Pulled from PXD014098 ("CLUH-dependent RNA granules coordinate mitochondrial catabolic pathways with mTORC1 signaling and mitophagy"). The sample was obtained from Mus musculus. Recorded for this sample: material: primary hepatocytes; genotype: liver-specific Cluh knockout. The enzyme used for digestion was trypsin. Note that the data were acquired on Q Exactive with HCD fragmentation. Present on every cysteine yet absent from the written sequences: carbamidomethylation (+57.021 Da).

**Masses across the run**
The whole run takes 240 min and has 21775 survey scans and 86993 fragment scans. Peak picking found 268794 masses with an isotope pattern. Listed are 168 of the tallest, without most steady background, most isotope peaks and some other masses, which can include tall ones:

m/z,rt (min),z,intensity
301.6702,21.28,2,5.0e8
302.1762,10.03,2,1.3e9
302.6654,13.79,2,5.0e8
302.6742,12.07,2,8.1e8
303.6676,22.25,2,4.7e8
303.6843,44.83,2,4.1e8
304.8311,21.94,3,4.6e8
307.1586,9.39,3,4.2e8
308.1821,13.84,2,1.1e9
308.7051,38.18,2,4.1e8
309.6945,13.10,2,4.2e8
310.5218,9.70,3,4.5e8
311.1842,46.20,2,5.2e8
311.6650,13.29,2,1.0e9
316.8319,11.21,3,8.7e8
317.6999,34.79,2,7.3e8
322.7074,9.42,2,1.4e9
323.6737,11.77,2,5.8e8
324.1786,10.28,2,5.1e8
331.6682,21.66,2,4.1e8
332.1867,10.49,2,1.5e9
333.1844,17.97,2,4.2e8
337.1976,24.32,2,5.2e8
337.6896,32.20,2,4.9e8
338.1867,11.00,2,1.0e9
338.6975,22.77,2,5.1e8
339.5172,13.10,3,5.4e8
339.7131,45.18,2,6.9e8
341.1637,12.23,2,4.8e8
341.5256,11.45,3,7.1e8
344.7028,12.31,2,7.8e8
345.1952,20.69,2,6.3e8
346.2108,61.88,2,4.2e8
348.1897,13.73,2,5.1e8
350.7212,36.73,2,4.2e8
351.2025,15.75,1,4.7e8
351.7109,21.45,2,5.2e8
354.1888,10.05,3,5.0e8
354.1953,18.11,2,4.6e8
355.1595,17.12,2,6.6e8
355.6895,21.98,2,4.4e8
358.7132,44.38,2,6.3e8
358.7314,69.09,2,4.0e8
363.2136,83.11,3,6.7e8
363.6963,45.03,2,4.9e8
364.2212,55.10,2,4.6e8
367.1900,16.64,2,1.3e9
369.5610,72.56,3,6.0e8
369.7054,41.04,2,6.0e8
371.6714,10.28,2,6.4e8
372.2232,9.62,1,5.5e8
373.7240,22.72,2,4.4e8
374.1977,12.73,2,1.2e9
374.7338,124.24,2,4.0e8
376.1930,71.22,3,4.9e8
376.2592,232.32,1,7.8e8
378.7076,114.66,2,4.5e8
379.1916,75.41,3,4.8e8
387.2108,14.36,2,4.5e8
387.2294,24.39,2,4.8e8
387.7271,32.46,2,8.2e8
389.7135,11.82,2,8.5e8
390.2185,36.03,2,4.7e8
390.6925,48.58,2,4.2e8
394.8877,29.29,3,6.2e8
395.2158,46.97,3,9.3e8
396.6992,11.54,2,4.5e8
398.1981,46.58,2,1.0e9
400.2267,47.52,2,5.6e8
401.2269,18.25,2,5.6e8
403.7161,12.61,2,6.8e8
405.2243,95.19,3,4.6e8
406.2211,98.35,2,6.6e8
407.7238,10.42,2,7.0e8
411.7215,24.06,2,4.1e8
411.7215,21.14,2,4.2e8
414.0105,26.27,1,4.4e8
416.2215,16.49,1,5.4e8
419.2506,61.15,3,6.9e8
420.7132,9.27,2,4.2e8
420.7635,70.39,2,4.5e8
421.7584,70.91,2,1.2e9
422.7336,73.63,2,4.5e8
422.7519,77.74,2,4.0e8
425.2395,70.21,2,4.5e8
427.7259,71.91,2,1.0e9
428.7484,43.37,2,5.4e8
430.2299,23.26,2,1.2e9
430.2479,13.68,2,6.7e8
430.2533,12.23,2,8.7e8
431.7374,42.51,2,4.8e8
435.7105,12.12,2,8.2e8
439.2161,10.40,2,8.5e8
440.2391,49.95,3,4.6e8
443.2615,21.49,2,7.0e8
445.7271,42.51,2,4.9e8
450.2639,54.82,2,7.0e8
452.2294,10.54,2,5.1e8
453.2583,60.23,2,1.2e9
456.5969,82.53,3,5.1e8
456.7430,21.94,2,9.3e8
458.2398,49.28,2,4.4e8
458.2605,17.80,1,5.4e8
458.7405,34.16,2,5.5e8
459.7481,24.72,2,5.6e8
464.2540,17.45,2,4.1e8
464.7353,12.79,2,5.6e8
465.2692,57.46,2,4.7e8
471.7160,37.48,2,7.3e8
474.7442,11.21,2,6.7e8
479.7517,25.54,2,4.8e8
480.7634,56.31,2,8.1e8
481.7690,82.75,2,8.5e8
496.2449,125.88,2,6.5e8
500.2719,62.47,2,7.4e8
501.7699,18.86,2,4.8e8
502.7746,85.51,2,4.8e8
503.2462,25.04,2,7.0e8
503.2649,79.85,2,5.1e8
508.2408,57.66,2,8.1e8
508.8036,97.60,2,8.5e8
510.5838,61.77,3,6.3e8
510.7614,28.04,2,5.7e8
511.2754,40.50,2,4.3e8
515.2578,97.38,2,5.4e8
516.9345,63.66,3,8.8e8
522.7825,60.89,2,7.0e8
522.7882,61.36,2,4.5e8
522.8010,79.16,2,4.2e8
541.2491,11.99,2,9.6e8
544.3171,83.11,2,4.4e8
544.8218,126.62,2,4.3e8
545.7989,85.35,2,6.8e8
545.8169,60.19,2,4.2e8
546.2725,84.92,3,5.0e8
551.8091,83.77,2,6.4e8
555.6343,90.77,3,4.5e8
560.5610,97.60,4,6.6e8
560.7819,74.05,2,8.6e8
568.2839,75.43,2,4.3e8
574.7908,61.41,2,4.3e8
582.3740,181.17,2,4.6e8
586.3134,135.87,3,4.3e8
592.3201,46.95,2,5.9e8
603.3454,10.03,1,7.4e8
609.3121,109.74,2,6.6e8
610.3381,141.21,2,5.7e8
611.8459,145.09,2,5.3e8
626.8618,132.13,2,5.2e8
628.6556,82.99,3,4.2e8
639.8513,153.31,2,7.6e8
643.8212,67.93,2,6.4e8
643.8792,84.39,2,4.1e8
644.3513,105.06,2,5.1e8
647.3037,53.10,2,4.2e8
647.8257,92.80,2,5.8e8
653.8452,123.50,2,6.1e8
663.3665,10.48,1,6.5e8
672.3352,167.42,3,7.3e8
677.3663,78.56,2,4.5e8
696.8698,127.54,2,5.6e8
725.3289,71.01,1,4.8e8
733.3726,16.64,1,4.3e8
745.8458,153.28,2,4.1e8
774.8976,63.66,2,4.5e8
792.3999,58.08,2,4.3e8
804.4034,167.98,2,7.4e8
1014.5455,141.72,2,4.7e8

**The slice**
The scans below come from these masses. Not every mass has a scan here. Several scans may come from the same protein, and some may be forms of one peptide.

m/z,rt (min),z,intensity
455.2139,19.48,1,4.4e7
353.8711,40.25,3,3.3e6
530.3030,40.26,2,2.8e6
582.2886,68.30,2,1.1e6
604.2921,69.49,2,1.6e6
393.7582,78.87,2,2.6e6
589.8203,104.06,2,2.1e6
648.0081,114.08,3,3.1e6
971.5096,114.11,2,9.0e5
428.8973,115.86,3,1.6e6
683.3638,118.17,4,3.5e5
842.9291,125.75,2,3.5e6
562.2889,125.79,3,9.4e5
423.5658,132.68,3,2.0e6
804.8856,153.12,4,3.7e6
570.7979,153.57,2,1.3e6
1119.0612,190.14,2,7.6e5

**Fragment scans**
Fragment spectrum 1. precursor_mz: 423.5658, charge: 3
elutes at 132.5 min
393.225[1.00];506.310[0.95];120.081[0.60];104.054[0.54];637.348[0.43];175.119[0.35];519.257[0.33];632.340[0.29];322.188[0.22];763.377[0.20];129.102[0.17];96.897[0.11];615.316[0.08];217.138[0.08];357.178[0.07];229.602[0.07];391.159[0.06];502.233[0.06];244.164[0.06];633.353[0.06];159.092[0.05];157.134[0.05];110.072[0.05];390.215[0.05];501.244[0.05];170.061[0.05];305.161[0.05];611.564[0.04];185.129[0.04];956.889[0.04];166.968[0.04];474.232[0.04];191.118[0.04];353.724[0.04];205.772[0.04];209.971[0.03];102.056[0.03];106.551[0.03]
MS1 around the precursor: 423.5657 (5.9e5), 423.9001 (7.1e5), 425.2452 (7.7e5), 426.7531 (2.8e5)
Ion assignments: 175.119 (y1), 322.188 (y2), 393.225 (y3), 506.310 (y4), 637.348 (y5), 390.215 (b3), 519.257 (b4), 632.340 (b5), 763.377 (b6), 305.161 (y2-NH3), 501.244 (b4-H2O), 502.233 (b4-NH3), 615.316 (b5-NH3), 157.134 (internal-IA-CO), 185.129 (internal-IA), 357.178 (internal-NEL), 391.159 (internal-FNE), 102.056 (imm. E), 104.054 (imm. M), 120.081 (imm. F)
Peptide call: KFNELMIAFR
Confidence in the match: very high
Could also be: n/a

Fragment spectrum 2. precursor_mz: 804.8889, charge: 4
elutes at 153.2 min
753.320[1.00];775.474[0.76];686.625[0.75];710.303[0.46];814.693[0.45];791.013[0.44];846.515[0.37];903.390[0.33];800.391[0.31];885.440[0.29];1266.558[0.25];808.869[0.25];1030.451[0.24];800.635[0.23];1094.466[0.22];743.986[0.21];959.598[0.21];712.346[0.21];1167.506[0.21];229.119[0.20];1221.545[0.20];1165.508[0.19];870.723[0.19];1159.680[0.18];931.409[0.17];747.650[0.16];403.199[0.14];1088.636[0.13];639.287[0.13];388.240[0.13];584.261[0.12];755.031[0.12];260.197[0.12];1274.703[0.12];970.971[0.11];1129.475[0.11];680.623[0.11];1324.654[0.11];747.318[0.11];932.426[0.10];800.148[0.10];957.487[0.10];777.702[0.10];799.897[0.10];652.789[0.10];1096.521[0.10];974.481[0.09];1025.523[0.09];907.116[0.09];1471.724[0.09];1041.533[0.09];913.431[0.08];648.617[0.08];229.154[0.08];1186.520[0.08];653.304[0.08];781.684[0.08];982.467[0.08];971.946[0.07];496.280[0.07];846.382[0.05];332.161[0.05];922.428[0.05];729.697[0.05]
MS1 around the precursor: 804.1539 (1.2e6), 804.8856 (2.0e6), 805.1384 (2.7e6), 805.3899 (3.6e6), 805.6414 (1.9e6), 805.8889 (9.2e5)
Ion assignments: 260.197 (y2), 775.474 (y7), 388.240 (y7²⁺), 846.515 (y8), 959.598 (y9), 1088.636 (y10), 1159.680 (y11), 1274.703 (y12), 1025.523 (y19²⁺), 729.697 (y20³⁺), 1030.451 (b8), 1167.506 (b9), 584.261 (b9²⁺), 652.789 (b10²⁺), 710.303 (b11²⁺), 903.390 (b15²⁺), 686.625 (b17³⁺), 1129.475 (b19²⁺), 753.320 (b19³⁺), 791.013 (b20³⁺), 1221.545 (b21²⁺), 814.693 (b21³⁺), 870.723 (b23³⁺), 800.391 (precursor-H2O⁴⁺), 800.635 (precursor-NH3⁴⁺), 229.119 (internal-LD), 332.161 (internal-PAY), 403.199 (internal-APAY)
Peptide call: [-17.0265]-QFRDEELEHHDTGLDHDAELAPAYALLK
Confidence in the match: high
Could also be: n/a

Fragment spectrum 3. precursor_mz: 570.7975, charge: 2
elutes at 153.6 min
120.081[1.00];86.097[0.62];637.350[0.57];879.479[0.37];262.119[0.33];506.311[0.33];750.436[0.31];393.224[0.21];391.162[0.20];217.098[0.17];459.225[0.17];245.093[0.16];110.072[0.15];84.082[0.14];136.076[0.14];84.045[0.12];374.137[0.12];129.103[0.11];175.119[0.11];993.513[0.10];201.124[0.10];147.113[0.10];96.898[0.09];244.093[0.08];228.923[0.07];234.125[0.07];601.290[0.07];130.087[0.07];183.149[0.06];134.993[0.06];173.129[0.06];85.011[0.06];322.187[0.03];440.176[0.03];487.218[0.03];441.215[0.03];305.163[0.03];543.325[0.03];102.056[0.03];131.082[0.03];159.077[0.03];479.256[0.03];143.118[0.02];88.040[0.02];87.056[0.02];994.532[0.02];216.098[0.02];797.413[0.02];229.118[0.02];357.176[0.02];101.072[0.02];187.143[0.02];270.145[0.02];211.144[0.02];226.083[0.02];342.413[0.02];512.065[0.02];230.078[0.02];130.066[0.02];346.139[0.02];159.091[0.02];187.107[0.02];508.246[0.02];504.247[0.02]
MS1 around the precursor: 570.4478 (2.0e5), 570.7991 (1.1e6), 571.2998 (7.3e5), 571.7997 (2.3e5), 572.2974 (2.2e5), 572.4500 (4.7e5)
Against scan 1, this peptide measures about 128.10 Da lighter. The peaks in common include that scan's y1, y2, y3, y4 and y5. Moved by the same mass: scan 1's b3 to 262.119 (b2 here), b4 to 391.162 (b3 here), b5 to 504.247 (b4 here).
Ion assignments: 175.119 (y1), 322.187 (y2), 393.224 (y3), 506.311 (y4), 637.350 (y5), 750.436 (y6), 879.479 (y7), 993.513 (y8), 262.119 (b2), 391.162 (b3), 504.247 (b4), 305.163 (y2-NH3), 245.093 (b2-NH3), 374.137 (b3-NH3), 487.218 (b4-NH3), 234.125 (a2), 216.098 (internal-NE-CO), 226.083 (internal-NE-H2O), 244.093 (internal-NE), 357.176 (internal-NEL), 84.045 (imm. E-H2O), 86.097 (imm. L/I), 87.056 (imm. N), 102.056 (imm. E), 120.081 (imm. F)
Peptide call: FNELMIAFR
Confidence in the match: very high
Could also be: n/a

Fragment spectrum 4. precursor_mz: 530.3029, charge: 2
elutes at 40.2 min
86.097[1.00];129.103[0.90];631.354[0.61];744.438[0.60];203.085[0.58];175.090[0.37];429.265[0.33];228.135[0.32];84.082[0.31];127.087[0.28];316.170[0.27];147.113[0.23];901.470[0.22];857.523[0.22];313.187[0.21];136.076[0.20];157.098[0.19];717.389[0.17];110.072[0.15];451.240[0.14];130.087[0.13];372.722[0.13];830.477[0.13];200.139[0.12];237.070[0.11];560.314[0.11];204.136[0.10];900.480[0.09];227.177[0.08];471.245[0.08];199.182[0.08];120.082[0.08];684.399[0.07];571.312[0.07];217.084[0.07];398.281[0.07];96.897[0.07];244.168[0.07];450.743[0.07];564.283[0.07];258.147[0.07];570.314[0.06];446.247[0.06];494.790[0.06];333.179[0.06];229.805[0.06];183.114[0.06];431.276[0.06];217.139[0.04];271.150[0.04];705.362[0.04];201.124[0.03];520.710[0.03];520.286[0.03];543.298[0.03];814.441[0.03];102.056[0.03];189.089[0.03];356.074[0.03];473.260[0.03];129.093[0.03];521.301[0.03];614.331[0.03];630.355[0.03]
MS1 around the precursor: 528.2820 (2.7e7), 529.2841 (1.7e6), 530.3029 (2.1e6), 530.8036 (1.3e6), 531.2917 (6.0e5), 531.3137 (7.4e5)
Ion assignments: 147.113 (y1), 431.276 (y3), 560.314 (y4), 631.354 (y5), 744.438 (y6), 372.722 (y6²⁺), 857.523 (y7), 429.265 (y7²⁺), 494.790 (y8²⁺), 203.085 (b2), 316.170 (b3), 129.103 (y1-H2O), 130.087 (y1-NH3), 258.147 (y2-NH3), 614.331 (y5-NH3), 175.090 (a2), 521.301 (precursor-H2O²⁺), 199.182 (internal-IL-CO), 227.177 (internal-IL), 84.082 (imm. K-NH3), 86.097 (imm. L/I), 102.056 (imm. E)
Peptide call: AMILAERQK
Confidence in the match: very high
Could also be: n/a

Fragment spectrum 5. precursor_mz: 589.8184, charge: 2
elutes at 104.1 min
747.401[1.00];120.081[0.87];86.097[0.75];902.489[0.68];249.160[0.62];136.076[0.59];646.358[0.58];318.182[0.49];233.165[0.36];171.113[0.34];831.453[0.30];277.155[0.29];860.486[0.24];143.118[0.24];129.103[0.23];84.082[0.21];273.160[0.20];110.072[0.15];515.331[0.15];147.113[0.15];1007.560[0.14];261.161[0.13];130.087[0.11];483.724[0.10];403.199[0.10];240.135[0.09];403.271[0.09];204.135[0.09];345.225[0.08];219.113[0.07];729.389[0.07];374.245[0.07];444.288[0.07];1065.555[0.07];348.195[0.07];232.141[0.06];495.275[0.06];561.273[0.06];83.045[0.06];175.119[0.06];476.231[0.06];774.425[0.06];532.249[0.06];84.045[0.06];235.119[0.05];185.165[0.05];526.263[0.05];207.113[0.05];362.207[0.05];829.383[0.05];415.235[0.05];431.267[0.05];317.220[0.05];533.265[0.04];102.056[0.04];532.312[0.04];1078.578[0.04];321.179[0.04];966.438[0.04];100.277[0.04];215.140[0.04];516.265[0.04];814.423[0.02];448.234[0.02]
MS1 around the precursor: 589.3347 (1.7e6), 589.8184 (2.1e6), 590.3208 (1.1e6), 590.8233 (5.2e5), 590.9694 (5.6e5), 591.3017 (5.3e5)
Ion assignments: 175.119 (y1), 232.141 (y2), 345.225 (y3), 515.331 (y5), 774.425 (y7), 831.453 (y8), 902.489 (y9), 1065.555 (y10), 277.155 (b2), 348.195 (b3), 814.423 (y8-NH3), 249.160 (a2), 415.235 (internal-MAVL), 84.045 (imm. Q-NH3), 86.097 (imm. L/I), 136.076 (imm. Y)
Peptide call: IYAGQMAVLGR
Confidence in the match: high
Could also be: n/a
Further peaks fit a co-eluting peptide: VAFITGGGTGLGK, 2+, precursor 589.33. Ions: 147.113 (y1), 171.113 (b2), 204.135 (y2), 317.220 (y3), 318.182 (b3), 431.267 (b4), 532.312 (b5), 646.358 (b7), 747.401 (y9), 860.486 (y10), 1007.560 (y11)

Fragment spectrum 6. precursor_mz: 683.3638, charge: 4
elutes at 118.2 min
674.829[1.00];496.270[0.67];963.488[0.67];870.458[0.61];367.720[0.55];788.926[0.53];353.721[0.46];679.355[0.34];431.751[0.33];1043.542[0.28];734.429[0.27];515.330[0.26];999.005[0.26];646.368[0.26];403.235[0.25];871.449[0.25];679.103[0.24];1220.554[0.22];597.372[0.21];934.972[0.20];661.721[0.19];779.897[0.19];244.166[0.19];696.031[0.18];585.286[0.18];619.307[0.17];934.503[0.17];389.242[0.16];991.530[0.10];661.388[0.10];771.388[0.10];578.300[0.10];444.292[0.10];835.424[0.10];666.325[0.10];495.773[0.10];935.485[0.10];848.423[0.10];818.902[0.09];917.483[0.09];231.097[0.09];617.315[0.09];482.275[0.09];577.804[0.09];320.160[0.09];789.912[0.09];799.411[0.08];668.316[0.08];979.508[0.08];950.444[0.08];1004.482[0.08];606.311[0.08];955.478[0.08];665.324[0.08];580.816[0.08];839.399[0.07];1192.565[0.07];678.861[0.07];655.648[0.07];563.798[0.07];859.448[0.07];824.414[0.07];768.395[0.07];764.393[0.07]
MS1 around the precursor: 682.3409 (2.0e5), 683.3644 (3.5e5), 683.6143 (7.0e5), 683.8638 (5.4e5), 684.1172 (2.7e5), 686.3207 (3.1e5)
Ion assignments: 444.292 (y4), 515.330 (y5), 646.368 (y6), 788.926 (y15²⁺), 870.458 (y16²⁺), 934.972 (y17²⁺), 963.488 (y18²⁺), 999.005 (y19²⁺), 835.424 (y23³⁺), 597.372 (b5), 734.429 (b6), 367.720 (b6²⁺), 403.235 (b7²⁺), 431.751 (b8²⁺), 991.530 (b9), 496.270 (b9²⁺), 577.804 (b10²⁺), 606.311 (b11²⁺), 768.395 (b14-NH3²⁺), 678.861 (precursor-H2O⁴⁺), 679.103 (precursor-NH3⁴⁺), 679.355 (precursor-NH3⁴⁺ isotope)
Peptide call: IIRVDHAGEYGANRIYAGQMAVLGR
Confidence in the match: high
Could also be: n/a

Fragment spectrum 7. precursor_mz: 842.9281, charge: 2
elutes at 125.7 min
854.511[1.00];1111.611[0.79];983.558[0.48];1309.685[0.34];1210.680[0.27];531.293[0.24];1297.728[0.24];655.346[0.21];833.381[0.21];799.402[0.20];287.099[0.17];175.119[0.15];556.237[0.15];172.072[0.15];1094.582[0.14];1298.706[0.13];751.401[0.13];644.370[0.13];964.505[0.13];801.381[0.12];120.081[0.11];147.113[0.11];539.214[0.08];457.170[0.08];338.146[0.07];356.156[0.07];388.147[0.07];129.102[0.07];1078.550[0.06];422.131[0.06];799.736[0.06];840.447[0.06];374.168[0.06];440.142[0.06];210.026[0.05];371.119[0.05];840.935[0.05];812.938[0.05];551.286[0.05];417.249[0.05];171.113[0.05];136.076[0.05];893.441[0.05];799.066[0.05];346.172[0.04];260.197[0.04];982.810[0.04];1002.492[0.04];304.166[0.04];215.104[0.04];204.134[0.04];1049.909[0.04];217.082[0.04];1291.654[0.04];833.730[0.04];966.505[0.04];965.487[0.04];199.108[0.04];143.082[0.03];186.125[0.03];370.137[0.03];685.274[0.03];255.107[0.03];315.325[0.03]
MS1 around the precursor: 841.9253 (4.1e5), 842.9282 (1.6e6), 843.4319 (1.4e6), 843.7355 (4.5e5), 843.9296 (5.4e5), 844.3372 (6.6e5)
Ion assignments: 175.119 (y1), 304.166 (y2), 417.249 (y3), 531.293 (y4), 644.370 (y5), 854.511 (y7), 983.558 (y8), 1111.611 (y9), 1210.680 (y10), 1297.728 (y11), 172.072 (b2), 287.099 (b3), 388.147 (b4), 1094.582 (y9-NH3), 370.137 (b4-H2O), 371.119 (b4-NH3), 457.170 (b5-H2O), 556.237 (b6-H2O), 685.274 (b7-NH3), 217.082 (internal-DT)
Peptide call: NGDTSVQEPLLNLER
Confidence in the match: very high
Could also be: n/a

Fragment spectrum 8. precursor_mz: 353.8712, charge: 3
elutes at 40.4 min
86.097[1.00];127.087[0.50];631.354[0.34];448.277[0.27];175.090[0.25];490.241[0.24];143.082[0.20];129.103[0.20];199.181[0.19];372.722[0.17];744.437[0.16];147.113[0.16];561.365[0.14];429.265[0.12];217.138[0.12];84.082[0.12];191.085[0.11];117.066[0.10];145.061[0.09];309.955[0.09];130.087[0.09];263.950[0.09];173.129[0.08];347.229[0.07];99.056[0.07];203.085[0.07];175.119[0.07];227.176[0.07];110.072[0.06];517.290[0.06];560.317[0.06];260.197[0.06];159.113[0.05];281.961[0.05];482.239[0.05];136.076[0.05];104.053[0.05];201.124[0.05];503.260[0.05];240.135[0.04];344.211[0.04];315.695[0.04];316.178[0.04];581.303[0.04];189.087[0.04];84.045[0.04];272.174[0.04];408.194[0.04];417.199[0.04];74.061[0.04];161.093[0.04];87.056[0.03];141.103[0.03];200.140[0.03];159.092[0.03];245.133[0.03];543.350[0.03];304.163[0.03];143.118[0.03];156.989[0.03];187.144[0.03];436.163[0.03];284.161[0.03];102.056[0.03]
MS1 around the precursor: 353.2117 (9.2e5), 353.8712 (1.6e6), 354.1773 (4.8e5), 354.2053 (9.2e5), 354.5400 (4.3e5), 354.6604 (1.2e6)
Same neutral mass as scan 4, in a different charge state and at about the same time. The peaks in common include that scan's b2, y1, y4, y5, y6, y6²⁺ and y7²⁺.
Ion assignments: 147.113 (y1), 74.061 (y1²⁺), 560.317 (y4), 631.354 (y5), 316.178 (y5²⁺), 744.437 (y6), 372.722 (y6²⁺), 429.265 (y7²⁺), 203.085 (b2), 129.103 (y1-H2O), 130.087 (y1-NH3), 175.090 (a2), 84.045 (imm. E-H2O), 84.082 (imm. K-NH3), 86.097 (imm. L/I), 102.056 (imm. E), 104.053 (imm. M)
Peptide call: AMILAERQK
Confidence in the match: very high
Could also be: n/a

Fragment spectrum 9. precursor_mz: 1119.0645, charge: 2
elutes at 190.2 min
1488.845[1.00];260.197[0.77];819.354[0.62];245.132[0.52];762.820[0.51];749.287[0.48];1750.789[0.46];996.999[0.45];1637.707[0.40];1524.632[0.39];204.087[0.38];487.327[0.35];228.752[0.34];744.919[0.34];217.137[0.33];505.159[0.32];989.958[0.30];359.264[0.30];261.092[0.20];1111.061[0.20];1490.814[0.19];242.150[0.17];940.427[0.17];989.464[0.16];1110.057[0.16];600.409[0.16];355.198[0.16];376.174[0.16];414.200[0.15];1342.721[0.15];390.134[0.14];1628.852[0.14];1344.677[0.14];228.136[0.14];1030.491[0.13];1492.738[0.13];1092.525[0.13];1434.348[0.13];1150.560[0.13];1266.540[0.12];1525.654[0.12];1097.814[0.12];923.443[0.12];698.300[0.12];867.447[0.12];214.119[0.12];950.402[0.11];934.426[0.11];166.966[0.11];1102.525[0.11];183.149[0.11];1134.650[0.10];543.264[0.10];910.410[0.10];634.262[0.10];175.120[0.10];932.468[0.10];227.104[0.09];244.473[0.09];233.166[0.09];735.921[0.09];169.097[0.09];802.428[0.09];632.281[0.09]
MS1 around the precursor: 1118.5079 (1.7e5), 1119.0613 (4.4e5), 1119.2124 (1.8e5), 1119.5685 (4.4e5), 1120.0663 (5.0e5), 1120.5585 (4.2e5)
Ion assignments: 260.197 (y2), 359.264 (y3), 487.327 (y4), 600.409 (y5), 1134.650 (y9), 1488.845 (y12), 744.919 (y12²⁺), 802.428 (y13²⁺), 996.999 (y16²⁺), 245.132 (b2), 376.174 (b3), 634.262 (b5), 749.287 (b6), 1266.540 (b10), 698.300 (b11²⁺), 1524.632 (b12), 762.820 (b12²⁺), 1637.707 (b13), 819.354 (b13²⁺), 1750.789 (b14), 989.464 (b16²⁺), 735.921 (y12-H2O²⁺), 217.137 (a2), 1110.057 (precursor-H2O²⁺), 227.104 (internal-PE), 228.136 (internal-QV), 242.150 (internal-LQ), 261.092 (internal-ME), 355.198 (internal-PEK), 390.134 (internal-MEE), 505.159 (internal-MEED), 989.958 (b16²⁺ isotope)
Peptide call: MLMEEDPEKYEELLQVIK
Confidence in the match: very high
Could also be: n/a

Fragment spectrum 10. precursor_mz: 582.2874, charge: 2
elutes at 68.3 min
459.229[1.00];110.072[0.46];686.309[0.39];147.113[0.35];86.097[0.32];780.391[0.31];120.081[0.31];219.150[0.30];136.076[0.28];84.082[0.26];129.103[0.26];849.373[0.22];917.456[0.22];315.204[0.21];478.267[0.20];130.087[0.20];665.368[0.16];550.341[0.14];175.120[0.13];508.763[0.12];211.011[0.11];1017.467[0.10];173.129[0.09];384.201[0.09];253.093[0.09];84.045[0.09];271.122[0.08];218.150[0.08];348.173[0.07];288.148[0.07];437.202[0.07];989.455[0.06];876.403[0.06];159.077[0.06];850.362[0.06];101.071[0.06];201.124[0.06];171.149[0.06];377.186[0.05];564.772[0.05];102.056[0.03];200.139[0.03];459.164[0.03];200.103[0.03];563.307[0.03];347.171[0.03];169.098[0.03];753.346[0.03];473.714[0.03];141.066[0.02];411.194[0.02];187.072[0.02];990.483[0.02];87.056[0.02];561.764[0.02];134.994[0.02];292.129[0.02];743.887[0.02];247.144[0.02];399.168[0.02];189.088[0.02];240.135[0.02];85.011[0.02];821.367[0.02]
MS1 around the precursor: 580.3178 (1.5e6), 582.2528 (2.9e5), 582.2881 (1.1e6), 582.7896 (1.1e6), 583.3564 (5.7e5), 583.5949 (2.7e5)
Ion assignments: 147.113 (y1), 218.150 (y2), 315.204 (y3), 478.267 (y4), 288.148 (b2), 686.309 (b5), 849.373 (b6), 473.714 (b7²⁺), 1017.467 (b8), 129.103 (y1-H2O), 130.087 (y1-NH3), 200.139 (y2-H2O), 201.124 (y2-NH3), 271.122 (b2-NH3), 399.168 (internal-PWD), 84.082 (imm. K-NH3), 136.076 (imm. Y)
Peptide call: MRPWDYPAK
Confidence in the match: very high
Could also be: n/a

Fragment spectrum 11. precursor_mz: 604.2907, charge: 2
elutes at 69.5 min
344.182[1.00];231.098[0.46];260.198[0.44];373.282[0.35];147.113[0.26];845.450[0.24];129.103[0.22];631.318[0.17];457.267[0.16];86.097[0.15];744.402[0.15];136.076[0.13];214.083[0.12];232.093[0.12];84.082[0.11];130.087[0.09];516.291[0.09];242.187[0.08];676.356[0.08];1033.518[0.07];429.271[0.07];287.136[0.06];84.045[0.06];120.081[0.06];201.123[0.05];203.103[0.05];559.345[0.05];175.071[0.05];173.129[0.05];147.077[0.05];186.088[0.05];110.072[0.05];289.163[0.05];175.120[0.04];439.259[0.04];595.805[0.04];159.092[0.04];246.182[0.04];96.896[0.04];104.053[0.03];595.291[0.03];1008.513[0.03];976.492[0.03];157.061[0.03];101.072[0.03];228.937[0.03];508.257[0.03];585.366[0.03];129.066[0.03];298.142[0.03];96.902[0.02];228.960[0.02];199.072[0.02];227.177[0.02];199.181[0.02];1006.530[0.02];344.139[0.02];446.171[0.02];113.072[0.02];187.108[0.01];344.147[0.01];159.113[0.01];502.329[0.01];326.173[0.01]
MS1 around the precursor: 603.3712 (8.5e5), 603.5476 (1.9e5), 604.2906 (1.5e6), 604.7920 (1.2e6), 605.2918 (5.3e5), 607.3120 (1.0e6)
Ion assignments: 175.120 (y1), 289.163 (y2), 516.291 (y4), 631.318 (y5), 744.402 (y6), 845.450 (y7), 976.492 (y8), 1033.518 (y9), 175.071 (b2), 232.093 (b3), 508.257 (y9-H2O²⁺), 157.061 (b2-H2O), 214.083 (b3-H2O), 446.171 (b5-H2O), 147.077 (a2), 595.291 (precursor-H2O²⁺), 86.097 (imm. L/I), 104.053 (imm. M)
Peptide call: SSGMTLDNINR
Confidence in the match: very high
Could also be: n/a

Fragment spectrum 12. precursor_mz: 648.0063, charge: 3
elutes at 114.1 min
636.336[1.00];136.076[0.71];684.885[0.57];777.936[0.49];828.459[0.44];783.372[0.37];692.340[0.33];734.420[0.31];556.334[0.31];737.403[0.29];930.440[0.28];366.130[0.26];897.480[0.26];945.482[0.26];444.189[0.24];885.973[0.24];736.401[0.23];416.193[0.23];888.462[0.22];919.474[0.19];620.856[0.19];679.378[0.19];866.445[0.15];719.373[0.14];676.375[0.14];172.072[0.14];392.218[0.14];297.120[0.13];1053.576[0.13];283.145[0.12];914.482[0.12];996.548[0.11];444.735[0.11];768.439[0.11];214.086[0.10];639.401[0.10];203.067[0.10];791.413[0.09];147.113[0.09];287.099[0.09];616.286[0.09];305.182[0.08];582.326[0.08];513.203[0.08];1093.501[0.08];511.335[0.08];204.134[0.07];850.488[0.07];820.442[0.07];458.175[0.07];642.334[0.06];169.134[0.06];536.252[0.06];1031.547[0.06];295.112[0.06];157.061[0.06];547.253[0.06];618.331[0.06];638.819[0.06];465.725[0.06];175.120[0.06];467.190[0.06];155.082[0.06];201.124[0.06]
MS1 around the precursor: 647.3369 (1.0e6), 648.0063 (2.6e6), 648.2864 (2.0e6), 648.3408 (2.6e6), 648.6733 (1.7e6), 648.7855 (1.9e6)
Compared with scan 7, the neutral mass is about 257.16 Da heavier. Recurring here: that scan's b2, b3 and y1.
Ion assignments: 175.120 (y1), 556.334 (y9²⁺), 620.856 (y10²⁺), 684.885 (y11²⁺), 734.420 (y12²⁺), 777.936 (y13²⁺), 828.459 (y14²⁺), 885.973 (y15²⁺), 914.482 (y16²⁺), 172.072 (b2), 287.099 (b3), 676.375 (y11-NH3²⁺), 642.334 (precursor-NH3³⁺)
Peptide call: NGDTSVQEPLLNLERTR
Confidence in the match: very high
Could also be: n/a
Further peaks fit a co-eluting peptide: SDYFM[+15.9949]PFSTGK, 2+, precursor 648.28. Ions: 147.113 (y1), 203.067 (b2), 204.134 (y2), 305.182 (y3), 366.130 (b3), 392.218 (y4), 513.203 (b4), 636.336 (y6), 783.372 (y7), 930.440 (y8), 1093.501 (y9)

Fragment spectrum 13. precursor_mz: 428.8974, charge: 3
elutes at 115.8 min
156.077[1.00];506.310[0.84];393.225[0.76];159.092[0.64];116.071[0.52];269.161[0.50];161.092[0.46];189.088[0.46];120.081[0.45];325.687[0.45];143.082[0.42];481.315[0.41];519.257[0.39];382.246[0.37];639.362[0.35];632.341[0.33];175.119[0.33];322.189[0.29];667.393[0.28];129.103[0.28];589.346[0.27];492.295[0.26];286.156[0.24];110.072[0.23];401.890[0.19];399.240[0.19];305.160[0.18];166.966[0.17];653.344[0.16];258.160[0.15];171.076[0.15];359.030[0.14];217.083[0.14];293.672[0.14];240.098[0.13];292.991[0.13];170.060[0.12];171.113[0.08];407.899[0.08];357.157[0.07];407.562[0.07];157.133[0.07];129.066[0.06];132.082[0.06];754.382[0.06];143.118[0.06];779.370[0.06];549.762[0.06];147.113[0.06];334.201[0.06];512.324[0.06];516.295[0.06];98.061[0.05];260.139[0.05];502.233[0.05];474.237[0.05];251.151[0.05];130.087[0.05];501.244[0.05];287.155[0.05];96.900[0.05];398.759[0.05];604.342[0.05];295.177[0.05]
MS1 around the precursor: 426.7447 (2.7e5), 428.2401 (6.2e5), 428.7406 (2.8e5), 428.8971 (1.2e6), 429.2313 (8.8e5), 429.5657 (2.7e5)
Against scan 1, this peptide measures about 15.99 Da heavier. Recurring here: scan 1's b4, b5, y1, y2, y3 and y4. Moved by the same mass: scan 1's b6 to 779.370, y5 to 653.344.
Ion assignments: 175.119 (y1), 322.189 (y2), 393.225 (y3), 506.310 (y4), 653.344 (y5), 519.257 (b4), 632.341 (b5), 779.370 (b6), 305.160 (y2-NH3), 589.346 (y5-CH4SO), 258.160 (b2-H2O), 501.244 (b4-H2O), 502.233 (b4-NH3), 604.342 (a5), 407.562 (precursor-CH4SO³⁺), 120.081 (imm. F), 407.899 (precursor-CH4SO³⁺ isotope)
Peptide call: KFNELM[+15.9949]IAFR
Confidence in the match: very high
Could also be: n/a

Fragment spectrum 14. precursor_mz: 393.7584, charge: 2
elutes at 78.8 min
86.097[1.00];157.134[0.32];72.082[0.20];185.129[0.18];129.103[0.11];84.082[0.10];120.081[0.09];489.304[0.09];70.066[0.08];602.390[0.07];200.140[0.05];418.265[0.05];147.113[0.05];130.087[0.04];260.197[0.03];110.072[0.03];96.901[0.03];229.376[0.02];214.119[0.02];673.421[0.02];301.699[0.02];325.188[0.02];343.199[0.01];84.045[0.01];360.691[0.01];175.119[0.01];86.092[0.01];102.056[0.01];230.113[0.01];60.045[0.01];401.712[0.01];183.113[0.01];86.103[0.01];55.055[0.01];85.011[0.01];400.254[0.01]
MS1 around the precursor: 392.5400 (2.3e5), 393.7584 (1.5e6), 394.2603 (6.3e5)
Ion assignments: 147.113 (y1), 260.197 (y2), 489.304 (y4), 602.390 (y5), 301.699 (y5²⁺), 673.421 (y6), 185.129 (b2), 129.103 (y1-H2O), 130.087 (y1-NH3), 157.134 (a2), 230.113 (internal-QT), 325.188 (internal-LQT-H2O), 343.199 (internal-LQT), 84.045 (imm. Q-NH3), 84.082 (imm. K-NH3), 86.097 (imm. L/I)
Peptide call: LALQTLK
Confidence in the match: moderate
Could also be: n/a

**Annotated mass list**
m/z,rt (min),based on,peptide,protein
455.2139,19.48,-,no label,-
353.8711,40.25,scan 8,AMILAERQK,Mrps34
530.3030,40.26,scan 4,AMILAERQK,Mrps34
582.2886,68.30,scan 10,MRPWDYPAK,Mrps34
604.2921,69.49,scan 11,SSGMTLDNINR,Coq7
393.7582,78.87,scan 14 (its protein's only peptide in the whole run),LALQTLK (uncertain),"Armh1, if the peptide is right (rests on one peptide)"
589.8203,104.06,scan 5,IYAGQMAVLGR,Coq7
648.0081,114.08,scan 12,NGDTSVQEPLLNLERTR,Mrps34
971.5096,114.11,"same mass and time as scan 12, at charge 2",NGDTSVQEPLLNLERTR,Mrps34
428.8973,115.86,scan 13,KFNELM[+15.9949]IAFR,Coq7
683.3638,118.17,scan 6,IIRVDHAGEYGANRIYAGQMAVLGR,Coq7
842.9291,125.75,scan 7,NGDTSVQEPLLNLER,Mrps34
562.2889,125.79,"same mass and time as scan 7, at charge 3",NGDTSVQEPLLNLER,Mrps34
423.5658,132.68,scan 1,KFNELMIAFR,Coq7
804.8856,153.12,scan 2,[-17.0265]-QFRDEELEHHDTGLDHDAELAPAYALLK,Coq7
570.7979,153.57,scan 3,FNELMIAFR,Coq7
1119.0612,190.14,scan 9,MLMEEDPEKYEELLQVIK,Coq7

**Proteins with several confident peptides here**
- Scans 1, 2, 3, 5, 6, 9, 11 and 13: 7 peptides of NADPH-dependent 3-demethoxyubiquinone 3-hydroxylase, mitochondrial (Coq7, P97478). These scans cover residues 36-46, 52-76, 96-105 and 155-200 of its 217 residues.
- Scans 4, 7, 8, 10 and 12: 4 peptides of Small ribosomal subunit protein mS34 (Mrps34, Q9JIK9). These scans cover residues 172-206 of its 218 residues.